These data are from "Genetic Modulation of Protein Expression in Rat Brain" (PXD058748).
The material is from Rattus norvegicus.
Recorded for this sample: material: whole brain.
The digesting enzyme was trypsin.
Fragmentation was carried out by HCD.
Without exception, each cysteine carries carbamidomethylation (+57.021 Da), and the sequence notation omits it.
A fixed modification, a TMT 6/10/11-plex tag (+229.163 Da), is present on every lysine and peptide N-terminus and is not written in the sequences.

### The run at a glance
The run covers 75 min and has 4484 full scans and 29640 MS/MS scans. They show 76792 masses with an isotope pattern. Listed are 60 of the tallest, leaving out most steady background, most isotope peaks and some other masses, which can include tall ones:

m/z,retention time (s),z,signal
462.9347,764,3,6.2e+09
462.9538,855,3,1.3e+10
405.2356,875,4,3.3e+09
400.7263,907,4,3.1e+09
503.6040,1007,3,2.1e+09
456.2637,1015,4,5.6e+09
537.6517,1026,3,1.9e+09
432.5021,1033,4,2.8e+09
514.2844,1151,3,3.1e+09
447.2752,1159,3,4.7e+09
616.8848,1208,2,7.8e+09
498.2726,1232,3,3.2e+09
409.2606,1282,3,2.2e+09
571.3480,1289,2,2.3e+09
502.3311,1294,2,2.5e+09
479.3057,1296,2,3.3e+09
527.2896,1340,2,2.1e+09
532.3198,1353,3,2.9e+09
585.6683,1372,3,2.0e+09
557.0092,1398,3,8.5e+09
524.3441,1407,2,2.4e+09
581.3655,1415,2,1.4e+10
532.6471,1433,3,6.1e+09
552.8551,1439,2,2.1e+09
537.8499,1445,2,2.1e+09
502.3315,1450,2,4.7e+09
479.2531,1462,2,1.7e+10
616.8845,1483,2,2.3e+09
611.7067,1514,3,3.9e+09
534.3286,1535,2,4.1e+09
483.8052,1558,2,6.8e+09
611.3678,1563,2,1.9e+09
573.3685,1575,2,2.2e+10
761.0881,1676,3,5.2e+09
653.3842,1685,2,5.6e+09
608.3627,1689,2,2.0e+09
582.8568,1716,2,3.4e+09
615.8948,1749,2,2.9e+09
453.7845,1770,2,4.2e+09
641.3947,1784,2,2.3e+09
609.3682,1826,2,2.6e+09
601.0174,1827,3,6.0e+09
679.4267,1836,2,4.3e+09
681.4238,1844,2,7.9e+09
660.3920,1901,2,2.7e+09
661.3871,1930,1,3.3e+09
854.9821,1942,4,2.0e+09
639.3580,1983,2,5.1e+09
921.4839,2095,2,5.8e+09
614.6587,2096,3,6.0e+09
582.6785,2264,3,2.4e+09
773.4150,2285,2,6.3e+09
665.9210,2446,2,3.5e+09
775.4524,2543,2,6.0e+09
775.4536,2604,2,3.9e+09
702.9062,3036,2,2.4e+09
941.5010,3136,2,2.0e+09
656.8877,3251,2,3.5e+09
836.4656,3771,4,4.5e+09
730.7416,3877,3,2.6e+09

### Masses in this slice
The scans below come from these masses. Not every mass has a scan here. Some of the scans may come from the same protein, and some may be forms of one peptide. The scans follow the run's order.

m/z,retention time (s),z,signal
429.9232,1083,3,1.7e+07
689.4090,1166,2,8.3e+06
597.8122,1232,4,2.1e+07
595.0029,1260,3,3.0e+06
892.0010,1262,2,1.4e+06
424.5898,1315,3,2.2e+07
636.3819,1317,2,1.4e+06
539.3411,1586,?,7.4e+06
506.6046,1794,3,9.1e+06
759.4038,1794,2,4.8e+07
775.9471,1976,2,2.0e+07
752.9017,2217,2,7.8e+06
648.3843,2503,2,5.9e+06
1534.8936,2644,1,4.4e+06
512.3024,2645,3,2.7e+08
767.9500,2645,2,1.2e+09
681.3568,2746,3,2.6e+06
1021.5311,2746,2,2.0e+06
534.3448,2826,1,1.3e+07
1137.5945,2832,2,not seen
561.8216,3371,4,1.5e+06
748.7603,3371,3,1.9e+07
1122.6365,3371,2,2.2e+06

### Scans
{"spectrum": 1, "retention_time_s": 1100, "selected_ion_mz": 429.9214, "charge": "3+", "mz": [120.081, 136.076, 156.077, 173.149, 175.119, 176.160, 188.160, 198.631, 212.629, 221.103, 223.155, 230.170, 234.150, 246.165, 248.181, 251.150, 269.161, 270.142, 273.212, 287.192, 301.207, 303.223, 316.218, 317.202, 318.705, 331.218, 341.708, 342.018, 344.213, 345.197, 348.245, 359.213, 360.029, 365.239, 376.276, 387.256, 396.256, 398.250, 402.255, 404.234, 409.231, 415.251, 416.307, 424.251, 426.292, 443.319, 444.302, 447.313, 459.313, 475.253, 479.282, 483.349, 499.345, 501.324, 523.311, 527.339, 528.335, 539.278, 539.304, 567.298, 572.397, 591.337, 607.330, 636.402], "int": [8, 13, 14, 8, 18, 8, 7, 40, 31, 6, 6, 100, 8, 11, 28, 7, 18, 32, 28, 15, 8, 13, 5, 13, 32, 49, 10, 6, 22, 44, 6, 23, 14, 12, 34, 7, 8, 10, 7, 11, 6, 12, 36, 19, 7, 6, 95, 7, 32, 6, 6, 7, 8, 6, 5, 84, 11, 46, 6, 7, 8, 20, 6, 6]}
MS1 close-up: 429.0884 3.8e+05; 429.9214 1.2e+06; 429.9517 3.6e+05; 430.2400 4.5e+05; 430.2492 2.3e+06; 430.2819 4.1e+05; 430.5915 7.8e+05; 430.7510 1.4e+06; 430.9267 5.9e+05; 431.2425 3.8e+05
Peptide call: GHDLIM[+15.9949]K
Match confidence: 95%
From: DnaJ (Hsp40) homolog, subfamily A, member 4 (Dnaja4, Q4QR73)
What each peak is: 212.629 b2++, 230.170 cleaved tag, 270.142 b3++, 287.192 b1+, 318.705 y3++, 376.276 y1+, 396.256 a2+, 424.251 b2+, 459.313 y2-CH4SO+, 523.311 y2+, 539.278 b3+, 572.397 y3-CH4SO+

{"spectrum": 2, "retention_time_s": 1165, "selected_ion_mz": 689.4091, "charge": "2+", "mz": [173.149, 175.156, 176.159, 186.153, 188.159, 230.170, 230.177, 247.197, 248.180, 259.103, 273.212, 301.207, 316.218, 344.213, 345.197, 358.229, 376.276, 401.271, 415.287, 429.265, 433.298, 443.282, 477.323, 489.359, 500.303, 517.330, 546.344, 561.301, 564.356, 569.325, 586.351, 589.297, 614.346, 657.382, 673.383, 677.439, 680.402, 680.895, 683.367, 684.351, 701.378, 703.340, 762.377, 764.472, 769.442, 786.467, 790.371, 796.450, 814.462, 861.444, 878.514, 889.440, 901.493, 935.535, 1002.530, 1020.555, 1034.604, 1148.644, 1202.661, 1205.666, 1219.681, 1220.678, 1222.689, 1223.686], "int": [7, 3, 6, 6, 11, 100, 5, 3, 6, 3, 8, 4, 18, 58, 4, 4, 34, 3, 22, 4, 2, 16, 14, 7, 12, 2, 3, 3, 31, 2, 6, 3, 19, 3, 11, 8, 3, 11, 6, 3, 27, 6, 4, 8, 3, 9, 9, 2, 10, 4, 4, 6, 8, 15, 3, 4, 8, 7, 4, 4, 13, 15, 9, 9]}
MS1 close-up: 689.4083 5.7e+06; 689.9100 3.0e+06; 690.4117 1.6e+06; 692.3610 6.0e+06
Peptide call: NVGNSISTK
Match confidence: 99%
From: Protein 4.2 (Epb42, A6HPL9)
What each peak is: 230.170 cleaved tag, 259.103 int. GNS, 316.218 a1+, 344.213 b1+, 376.276 y1+, 415.287 a2+, 443.282 b2+, 477.323 y2+, 500.303 b3+, 546.344 y3-H2O+, 564.356 y3+, 586.351 a4+, 614.346 b4+, 673.383 a5+, 677.439 y4+, 680.402 parent-H2O++, 680.895 parent-NH3++, 683.367 b5-H2O+, 684.351 b5-NH3+, 701.378 b5+, 764.472 y5+, 786.467 a6+, 796.450 b6-H2O+, 814.462 b6+, 878.514 y6+, 901.493 b7+, 935.535 y7+, 1034.604 y8+
Probably mixed in: AGACNSVIK, charge 2, m/z 689.40; its peaks: 358.229 b2+, 429.265 b3+, 489.359 y2+, 589.297 b4+, 703.340 b5+, 790.371 b6+, 889.440 b7+, 1002.530 b8+

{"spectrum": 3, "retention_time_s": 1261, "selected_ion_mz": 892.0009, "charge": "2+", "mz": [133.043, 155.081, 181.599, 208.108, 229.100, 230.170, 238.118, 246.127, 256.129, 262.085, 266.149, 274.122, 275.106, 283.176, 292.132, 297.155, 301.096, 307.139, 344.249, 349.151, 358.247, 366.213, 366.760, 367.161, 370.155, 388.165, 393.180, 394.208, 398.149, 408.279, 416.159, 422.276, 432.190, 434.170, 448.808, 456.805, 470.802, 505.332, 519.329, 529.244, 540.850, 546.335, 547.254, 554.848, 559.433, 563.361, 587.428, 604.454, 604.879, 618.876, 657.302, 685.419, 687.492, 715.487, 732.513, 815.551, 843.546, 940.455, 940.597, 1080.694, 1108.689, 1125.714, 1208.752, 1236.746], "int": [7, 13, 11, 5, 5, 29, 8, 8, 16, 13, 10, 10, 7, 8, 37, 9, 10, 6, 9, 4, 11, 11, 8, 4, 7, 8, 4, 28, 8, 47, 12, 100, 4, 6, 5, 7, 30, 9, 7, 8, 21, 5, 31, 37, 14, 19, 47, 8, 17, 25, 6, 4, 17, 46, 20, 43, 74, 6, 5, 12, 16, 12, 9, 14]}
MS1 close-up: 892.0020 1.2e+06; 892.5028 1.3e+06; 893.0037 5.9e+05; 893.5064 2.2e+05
Peptide call: KQQPPAQPGTCI
Match confidence: 99%
From: Attractin (Atrn, Q99J86)
What each peak is: 133.043 imm C(cam), 155.081 int. PG, 230.170 cleaved tag, 238.118 int. PGT-H2O, 256.129 int. PGT, 262.085 int. TC, 266.149 int. PPA, 274.122 y2-H2O+, 292.132 y2+, 297.155 int. PAQ, 393.180 y3+, 394.208 int. QPPA, 416.159 int. PGTC, 432.190 y4-H2O+, 529.244 y5-H2O+, 546.335 b6-NH3++, 547.254 y5+, 554.848 b6++, 559.433 a1+, 587.428 b1+, 618.876 b7++, 657.302 y6-H2O+, 687.492 a2+, 715.487 b2+, 815.551 a3+, 843.546 b3+, 940.455 y9+, 940.597 b4+, 1080.694 a6+, 1108.689 b6+, 1208.752 a7+, 1236.746 b7+

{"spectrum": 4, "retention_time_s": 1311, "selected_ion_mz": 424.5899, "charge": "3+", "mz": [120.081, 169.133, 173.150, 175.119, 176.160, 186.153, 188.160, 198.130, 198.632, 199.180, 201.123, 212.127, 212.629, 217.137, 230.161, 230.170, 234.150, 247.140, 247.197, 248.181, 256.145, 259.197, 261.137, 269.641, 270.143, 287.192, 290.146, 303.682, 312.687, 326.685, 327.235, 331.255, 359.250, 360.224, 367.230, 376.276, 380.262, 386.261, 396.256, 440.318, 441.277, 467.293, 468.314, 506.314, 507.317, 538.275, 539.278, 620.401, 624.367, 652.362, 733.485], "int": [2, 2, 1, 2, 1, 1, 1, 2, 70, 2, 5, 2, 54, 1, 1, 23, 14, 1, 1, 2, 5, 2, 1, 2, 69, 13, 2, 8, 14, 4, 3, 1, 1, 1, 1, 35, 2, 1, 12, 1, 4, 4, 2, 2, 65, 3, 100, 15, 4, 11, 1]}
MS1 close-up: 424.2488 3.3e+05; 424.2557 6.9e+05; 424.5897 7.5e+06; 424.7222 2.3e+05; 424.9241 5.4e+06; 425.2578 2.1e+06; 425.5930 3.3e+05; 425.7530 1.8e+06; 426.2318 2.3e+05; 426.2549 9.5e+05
Compared with scan 1, this peptide measures about 15.99 Da lighter. Shared peaks include that scan's b1+, b2++, b3+, b3++ and y1+. Shifted by that mass: that scan's y2+ to 507.317.
Peptide call: GHDLIMK
Match confidence: 99%
From: DnaJ (Hsp40) homolog, subfamily A, member 4 (Dnaja4, Q4QR73)
What each peak is: 212.629 b2++, 230.170 cleaved tag, 259.197 a1+, 261.137 b3-H2O++, 270.143 b3++, 287.192 b1+, 326.685 b4++, 359.250 y1-NH3+, 376.276 y1+, 396.256 a2+, 507.317 y2+, 539.278 b3+, 620.401 y3+, 624.367 a4+, 652.362 b4+, 733.485 y4+

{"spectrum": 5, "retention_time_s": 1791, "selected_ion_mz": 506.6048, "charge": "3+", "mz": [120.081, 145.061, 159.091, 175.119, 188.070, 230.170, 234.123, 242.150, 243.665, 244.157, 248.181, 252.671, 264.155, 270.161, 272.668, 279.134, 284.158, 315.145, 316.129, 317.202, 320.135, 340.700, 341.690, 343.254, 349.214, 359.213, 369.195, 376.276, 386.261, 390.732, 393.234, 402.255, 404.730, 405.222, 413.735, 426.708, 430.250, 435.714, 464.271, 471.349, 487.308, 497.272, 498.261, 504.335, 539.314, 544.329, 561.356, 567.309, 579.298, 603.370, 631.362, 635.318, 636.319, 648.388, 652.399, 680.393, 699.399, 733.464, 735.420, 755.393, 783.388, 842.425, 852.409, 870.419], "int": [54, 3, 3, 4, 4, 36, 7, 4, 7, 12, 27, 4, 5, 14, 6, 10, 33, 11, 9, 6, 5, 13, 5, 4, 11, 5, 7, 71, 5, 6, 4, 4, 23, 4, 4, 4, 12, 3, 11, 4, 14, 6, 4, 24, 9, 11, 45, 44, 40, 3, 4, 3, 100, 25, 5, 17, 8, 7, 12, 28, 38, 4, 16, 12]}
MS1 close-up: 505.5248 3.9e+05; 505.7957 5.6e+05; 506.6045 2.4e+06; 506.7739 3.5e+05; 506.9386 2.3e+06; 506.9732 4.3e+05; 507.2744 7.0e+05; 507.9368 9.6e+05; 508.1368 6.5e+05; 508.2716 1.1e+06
Peptide call: SFDGFSSGQK
Match confidence: 99%
From: Heme-binding protein 2 (Hebp2, A6JPA3)
What each peak is: 120.081 imm F, 145.061 int. SG, 230.170 cleaved tag, 244.157 y2-NH3++, 252.671 y2++, 272.668 y3-NH3++, 317.202 b1+, 359.213 y5-H2O++, 376.276 y1+, 464.271 b2+, 487.308 y2-NH3+, 504.335 y2+, 544.329 y3-NH3+, 561.356 y3+, 579.298 b3+, 631.362 y4-NH3+, 636.319 b4+, 648.388 y4+, 735.420 y5+, 755.393 a5+, 783.388 b5+, 842.425 a6+, 852.409 b6-H2O+, 870.419 b6+

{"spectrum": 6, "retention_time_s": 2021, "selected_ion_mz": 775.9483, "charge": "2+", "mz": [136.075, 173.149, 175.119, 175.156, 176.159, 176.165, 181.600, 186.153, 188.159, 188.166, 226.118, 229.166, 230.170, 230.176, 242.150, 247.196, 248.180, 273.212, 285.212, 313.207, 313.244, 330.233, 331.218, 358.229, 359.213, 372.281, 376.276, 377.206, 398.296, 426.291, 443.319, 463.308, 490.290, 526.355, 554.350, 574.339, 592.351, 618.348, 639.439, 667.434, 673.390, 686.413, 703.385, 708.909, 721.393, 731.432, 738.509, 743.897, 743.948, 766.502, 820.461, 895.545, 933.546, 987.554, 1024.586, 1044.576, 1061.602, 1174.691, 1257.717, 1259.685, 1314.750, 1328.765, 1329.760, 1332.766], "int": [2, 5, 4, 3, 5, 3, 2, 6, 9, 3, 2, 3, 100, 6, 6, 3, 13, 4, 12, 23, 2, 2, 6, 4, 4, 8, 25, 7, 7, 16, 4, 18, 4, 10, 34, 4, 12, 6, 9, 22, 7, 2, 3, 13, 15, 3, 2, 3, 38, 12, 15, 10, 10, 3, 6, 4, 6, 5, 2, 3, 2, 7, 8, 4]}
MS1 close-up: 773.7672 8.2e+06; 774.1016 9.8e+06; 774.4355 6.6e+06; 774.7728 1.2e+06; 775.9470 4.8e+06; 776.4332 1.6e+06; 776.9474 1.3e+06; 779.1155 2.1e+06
Peptide call: M[+15.9949]LQLVEESK
Match confidence: 99%
From: Synaptosomal-associated protein 25 (Snap25, P60881)
What each peak is: 230.170 cleaved tag, 376.276 y1+, 377.206 b1+, 426.291 b2-CH4SO+, 463.308 y2+, 490.290 b2+, 554.350 b3-CH4SO+, 574.339 y3-H2O+, 592.351 y3+, 618.348 b3+, 667.434 b4-CH4SO+, 703.385 y4-H2O+, 721.393 y4+, 731.432 b4+, 743.948 parent-CH4SO++, 766.502 b5-CH4SO+, 820.461 y5+, 895.545 b6-CH4SO+, 933.546 y6+, 1024.586 b7-CH4SO+, 1044.576 y7-NH3+, 1061.602 y7+, 1174.691 y8+

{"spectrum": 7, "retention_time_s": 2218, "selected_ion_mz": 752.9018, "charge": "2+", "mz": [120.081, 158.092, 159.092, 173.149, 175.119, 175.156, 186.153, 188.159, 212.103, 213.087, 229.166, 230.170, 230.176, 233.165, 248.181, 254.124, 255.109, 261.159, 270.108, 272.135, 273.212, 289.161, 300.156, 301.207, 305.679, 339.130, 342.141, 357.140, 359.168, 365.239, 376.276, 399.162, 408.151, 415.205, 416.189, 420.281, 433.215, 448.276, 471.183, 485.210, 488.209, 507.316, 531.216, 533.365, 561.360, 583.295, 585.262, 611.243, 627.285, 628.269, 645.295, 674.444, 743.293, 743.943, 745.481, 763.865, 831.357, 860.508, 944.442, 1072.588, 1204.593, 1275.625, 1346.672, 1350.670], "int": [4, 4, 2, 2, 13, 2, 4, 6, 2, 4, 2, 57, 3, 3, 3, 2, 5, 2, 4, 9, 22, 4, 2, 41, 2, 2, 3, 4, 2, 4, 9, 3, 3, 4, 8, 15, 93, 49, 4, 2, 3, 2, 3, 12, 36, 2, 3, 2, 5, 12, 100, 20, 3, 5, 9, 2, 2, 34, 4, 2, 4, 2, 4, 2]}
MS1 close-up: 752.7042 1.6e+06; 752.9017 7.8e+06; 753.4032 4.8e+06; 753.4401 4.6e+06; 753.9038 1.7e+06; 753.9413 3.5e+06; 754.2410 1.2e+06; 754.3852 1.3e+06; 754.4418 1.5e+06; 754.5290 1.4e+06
Peptide call: AFILADPDGSNR
Match confidence: 99%
From: Neutral ceramidase (Asah2, Q91XT9)
What each peak is: 120.081 imm F, 158.092 y1-NH3+, 175.119 y1+, 213.087 int. DP, 230.170 cleaved tag, 233.165 int. FI-CO, 261.159 int. FI, 270.108 int. PDG, 272.135 y2-NH3+, 273.212 a1+, 289.161 y2+, 300.156 int. LAD, 301.207 b1+, 357.140 int. PDGS, 359.168 y3-NH3+, 415.205 y4-H2O+, 420.281 a2+, 433.215 y4+, 448.276 b2+, 471.183 int. PDGSN, 531.216 y5-NH3+, 533.365 a3+, 561.360 b3+, 627.285 y6-H2O+, 628.269 y6-NH3+, 645.295 y6+, 674.444 b4+, 743.293 y7-NH3+, 745.481 b5+, 831.357 y8+, 860.508 b6+, 944.442 y9+, 1072.588 b8+, 1204.593 y11+

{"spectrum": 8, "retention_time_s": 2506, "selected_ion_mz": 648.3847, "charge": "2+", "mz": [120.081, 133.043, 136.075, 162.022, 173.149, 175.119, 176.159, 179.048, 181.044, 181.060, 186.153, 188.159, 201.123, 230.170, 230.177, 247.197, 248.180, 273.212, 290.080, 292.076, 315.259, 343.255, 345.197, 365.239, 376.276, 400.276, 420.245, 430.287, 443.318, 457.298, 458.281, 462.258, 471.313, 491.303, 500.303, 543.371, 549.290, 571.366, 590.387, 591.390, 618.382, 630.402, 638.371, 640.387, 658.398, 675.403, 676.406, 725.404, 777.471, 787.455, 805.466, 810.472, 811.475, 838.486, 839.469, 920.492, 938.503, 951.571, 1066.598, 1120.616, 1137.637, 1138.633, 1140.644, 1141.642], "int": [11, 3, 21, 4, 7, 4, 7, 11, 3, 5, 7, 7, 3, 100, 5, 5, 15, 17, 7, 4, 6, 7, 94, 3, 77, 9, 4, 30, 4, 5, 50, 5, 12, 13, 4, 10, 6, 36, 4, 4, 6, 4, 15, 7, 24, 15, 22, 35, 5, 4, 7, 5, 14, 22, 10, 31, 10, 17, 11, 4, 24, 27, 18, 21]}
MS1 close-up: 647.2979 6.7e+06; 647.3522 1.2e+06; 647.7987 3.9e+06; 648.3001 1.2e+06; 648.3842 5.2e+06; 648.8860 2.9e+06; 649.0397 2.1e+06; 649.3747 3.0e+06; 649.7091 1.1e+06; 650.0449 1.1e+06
Peptide call: DILSFDK
Match confidence: 99%
From: Scaffold attachment factor B2 (Safb2, A0A8I6AJV7)
What each peak is: 120.081 imm F, 201.123 int. LS, 230.170 cleaved tag, 345.197 b1+, 376.276 y1+, 430.287 a2+, 458.281 b2+, 491.303 y2+, 543.371 a3+, 571.366 b3+, 630.402 a4+, 638.371 y3+, 640.387 b4-H2O+, 658.398 b4+, 725.404 y4+, 777.471 a5+, 787.455 b5-H2O+, 805.466 b5+, 838.486 y5+, 920.492 b6+, 951.571 y6+

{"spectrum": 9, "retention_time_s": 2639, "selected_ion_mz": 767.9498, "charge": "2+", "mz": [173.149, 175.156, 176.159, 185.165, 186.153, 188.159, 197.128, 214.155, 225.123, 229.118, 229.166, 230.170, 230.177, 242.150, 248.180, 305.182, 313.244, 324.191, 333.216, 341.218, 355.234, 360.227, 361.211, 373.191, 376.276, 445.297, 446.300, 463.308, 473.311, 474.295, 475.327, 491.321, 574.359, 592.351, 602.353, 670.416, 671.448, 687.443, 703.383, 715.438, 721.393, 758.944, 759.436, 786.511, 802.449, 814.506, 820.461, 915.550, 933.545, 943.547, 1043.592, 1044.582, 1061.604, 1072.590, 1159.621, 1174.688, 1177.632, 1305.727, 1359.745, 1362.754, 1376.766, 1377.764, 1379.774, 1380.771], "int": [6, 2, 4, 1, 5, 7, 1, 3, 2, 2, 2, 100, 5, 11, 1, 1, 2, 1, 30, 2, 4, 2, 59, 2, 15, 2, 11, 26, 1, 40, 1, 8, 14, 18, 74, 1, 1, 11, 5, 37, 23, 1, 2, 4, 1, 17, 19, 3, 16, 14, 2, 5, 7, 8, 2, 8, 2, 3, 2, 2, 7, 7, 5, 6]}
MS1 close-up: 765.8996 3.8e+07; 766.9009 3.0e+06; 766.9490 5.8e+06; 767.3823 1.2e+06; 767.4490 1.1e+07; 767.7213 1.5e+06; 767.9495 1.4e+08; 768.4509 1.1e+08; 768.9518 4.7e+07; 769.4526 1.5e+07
Against scan 6, the neutral mass is about 16.00 Da lighter. Shared peaks include that scan's y1+, y2+, y3+, y4+, y5+, y6+, y7+ and y8+. Moved by the same mass: that scan's b1+ to 361.211, b2+ to 474.295, b3+ to 602.353, b4+ to 715.438.
Peptide call: MLQLVEESK
Match confidence: 99%
From: Synaptosomal-associated protein 25 (Snap25, P60881)
What each peak is: 214.155 int. LQ-CO, 229.118 int. VE, 230.170 cleaved tag, 242.150 int. LQ, 333.216 a1+, 341.218 int. QLV, 355.234 int. LQL, 361.211 b1+, 376.276 y1+, 445.297 y2-H2O+, 446.300 a2+, 463.308 y2+, 474.295 b2+, 574.359 a3+, 592.351 y3+, 602.353 b3+, 687.443 a4+, 703.383 y4-H2O+, 715.438 b4+, 721.393 y4+, 758.944 parent-H2O++, 759.436 parent-NH3++, 786.511 a5+, 802.449 y5-H2O+, 814.506 b5+, 820.461 y5+, 915.550 a6+, 933.545 y6+, 943.547 b6+, 1043.592 y7-H2O+, 1044.582 y7-NH3+, 1061.604 y7+, 1072.590 b7+, 1159.621 b8+, 1174.688 y8+

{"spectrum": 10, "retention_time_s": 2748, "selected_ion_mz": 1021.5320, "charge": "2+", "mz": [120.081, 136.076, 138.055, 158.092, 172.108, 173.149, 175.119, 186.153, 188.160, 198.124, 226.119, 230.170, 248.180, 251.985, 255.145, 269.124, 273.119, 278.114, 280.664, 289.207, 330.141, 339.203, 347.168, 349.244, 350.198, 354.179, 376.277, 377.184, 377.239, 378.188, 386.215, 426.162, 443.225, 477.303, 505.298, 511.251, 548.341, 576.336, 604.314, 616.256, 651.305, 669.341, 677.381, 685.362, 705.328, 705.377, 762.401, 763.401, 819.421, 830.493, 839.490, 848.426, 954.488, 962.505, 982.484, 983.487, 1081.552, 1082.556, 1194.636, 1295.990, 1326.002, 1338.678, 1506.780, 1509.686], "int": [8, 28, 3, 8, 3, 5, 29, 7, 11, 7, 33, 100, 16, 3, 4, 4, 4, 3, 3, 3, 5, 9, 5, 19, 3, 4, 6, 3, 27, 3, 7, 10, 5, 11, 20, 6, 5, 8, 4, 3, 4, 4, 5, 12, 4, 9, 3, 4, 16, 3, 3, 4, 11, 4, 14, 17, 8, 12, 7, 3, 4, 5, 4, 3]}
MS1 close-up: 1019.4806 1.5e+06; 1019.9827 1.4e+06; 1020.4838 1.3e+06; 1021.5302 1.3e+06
Peptide call: FQAEGGYVLYPQIGDR
Match confidence: 99%
From: Ephrin B3 (Efnb3, A0ABK0LLF6)
What each peak is: 120.081 imm F, 136.076 imm Y, 158.092 y1-NH3+, 175.119 y1+, 198.124 int. PQ-CO, 226.119 int. PQ, 230.170 cleaved tag, 273.119 y2-NH3+, 278.114 int. GGY, 330.141 y3-NH3+, 339.203 int. PQI, 347.168 y3+, 349.244 a1+, 377.184 int. GGYV, 377.239 b1+, 443.225 y4-NH3+, 477.303 a2+, 505.298 b2+, 511.251 int. PQIGD, 548.341 a3+, 576.336 b3+, 669.341 y12++, 677.381 a4+, 685.362 y6+, 705.377 b4+, 762.401 b5+, 819.421 b6+, 848.426 y7+, 954.488 a7+, 982.484 b7+, 983.487 b7+ 13C, 1081.552 b8+, 1194.636 b9+

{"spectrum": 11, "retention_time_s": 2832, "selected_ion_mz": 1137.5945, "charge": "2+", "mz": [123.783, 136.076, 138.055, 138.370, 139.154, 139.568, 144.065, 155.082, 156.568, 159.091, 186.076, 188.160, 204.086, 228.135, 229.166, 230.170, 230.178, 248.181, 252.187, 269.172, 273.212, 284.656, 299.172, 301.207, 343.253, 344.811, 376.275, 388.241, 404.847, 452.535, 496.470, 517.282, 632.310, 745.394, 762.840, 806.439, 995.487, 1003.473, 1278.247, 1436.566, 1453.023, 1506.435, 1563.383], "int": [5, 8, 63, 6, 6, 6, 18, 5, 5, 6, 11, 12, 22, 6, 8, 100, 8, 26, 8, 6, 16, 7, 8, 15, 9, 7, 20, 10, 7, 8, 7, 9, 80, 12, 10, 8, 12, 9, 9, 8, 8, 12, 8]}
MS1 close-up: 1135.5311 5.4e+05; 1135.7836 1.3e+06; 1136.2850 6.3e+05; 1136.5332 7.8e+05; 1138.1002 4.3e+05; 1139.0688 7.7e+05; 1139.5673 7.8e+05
Peptide call: ASEDIYSNLAWYQQK
Match confidence: 99%
From: RCG53375 (rCG_53375, A6KMZ9)
What each peak is: 136.076 imm Y, 159.091 imm W, 230.170 cleaved tag, 273.212 a1+, 299.172 int. NLA, 301.207 b1+, 376.275 y1+, 388.241 b2+, 517.282 b3+, 632.310 b4+, 745.394 b5+, 995.487 b7+

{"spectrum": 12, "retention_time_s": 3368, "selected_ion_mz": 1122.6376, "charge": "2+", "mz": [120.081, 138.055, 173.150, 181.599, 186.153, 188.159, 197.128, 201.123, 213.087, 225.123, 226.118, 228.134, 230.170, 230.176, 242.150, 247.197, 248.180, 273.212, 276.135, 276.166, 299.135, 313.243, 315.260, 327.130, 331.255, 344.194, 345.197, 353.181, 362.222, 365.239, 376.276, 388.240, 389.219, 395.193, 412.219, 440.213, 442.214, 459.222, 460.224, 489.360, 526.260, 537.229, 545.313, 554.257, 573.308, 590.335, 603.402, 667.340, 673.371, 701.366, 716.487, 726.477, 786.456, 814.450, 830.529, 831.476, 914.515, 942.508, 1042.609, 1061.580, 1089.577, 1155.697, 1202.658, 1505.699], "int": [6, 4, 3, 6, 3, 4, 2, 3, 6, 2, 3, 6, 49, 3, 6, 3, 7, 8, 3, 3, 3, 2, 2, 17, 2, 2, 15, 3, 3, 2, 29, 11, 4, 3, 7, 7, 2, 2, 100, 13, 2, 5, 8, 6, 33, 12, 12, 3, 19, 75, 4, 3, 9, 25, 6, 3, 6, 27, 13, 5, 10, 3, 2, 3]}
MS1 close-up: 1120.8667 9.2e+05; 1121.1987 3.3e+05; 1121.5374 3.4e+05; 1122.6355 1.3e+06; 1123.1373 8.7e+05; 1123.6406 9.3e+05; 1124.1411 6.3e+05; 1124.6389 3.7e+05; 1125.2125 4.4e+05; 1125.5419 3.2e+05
Peptide call: DDIQIQFLPDNINIK
Match confidence: 99%
From: NudC domain-containing protein 1 (Nudcd1, A0A9K3Y8F7)
What each peak is: 120.081 imm F, 213.087 int. PD, 228.134 int. NI, 230.170 cleaved tag, 242.150 int. IQ, 276.135 int. QF, 327.130 int. PDN, 345.197 b1+, 376.276 y1+, 389.219 int. IQF, 440.213 int. LPDN, 442.214 b2-H2O+, 460.224 b2+, 489.360 y2+, 545.313 a3+, 554.257 int. PDNIN, 573.308 b3+, 603.402 y3+, 667.340 int. PDNINI, 673.371 a4+, 701.366 b4+, 716.487 y4+, 786.456 a5+, 814.450 b5+, 830.529 y5+, 914.515 a6+, 942.508 b6+, 1042.609 y7+, 1061.580 a7+, 1089.577 b7+, 1155.697 y8+, 1202.658 b8+

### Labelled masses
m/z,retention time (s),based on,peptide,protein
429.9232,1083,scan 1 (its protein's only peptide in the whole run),GHDLIM[+15.9949]K,Dnaja4 (rests on one peptide)
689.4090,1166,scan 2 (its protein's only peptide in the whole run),NVGNSISTK,Epb42 (rests on one peptide)
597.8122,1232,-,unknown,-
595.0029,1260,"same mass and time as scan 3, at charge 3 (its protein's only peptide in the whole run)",KQQPPAQPGTCI,Atrn (rests on one peptide)
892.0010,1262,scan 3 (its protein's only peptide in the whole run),KQQPPAQPGTCI,Atrn (rests on one peptide)
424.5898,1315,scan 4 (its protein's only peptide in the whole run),GHDLIMK,Dnaja4 (rests on one peptide)
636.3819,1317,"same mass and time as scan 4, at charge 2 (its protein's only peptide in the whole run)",GHDLIMK,Dnaja4 (rests on one peptide)
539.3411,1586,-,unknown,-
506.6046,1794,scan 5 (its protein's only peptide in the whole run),SFDGFSSGQK,Hebp2 (rests on one peptide)
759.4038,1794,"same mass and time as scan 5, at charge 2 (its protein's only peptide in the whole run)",SFDGFSSGQK,Hebp2 (rests on one peptide)
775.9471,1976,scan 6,M[+15.9949]LQLVEESK,Snap25
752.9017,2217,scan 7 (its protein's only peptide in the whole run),AFILADPDGSNR,Asah2 (rests on one peptide)
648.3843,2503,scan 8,DILSFDK,Safb2
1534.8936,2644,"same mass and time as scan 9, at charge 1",MLQLVEESK,Snap25
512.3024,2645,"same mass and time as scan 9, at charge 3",MLQLVEESK,Snap25
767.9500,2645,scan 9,MLQLVEESK,Snap25
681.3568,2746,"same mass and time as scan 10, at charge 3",FQAEGGYVLYPQIGDR,Efnb3
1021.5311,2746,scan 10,FQAEGGYVLYPQIGDR,Efnb3
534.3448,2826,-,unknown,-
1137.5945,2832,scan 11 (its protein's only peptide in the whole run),ASEDIYSNLAWYQQK,RCG53375 (A6KMZ9) (rests on one peptide)
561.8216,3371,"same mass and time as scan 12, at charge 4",DDIQIQFLPDNINIK,Nudcd1
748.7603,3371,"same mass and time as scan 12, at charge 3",DDIQIQFLPDNINIK,Nudcd1
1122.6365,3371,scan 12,DDIQIQFLPDNINIK,Nudcd1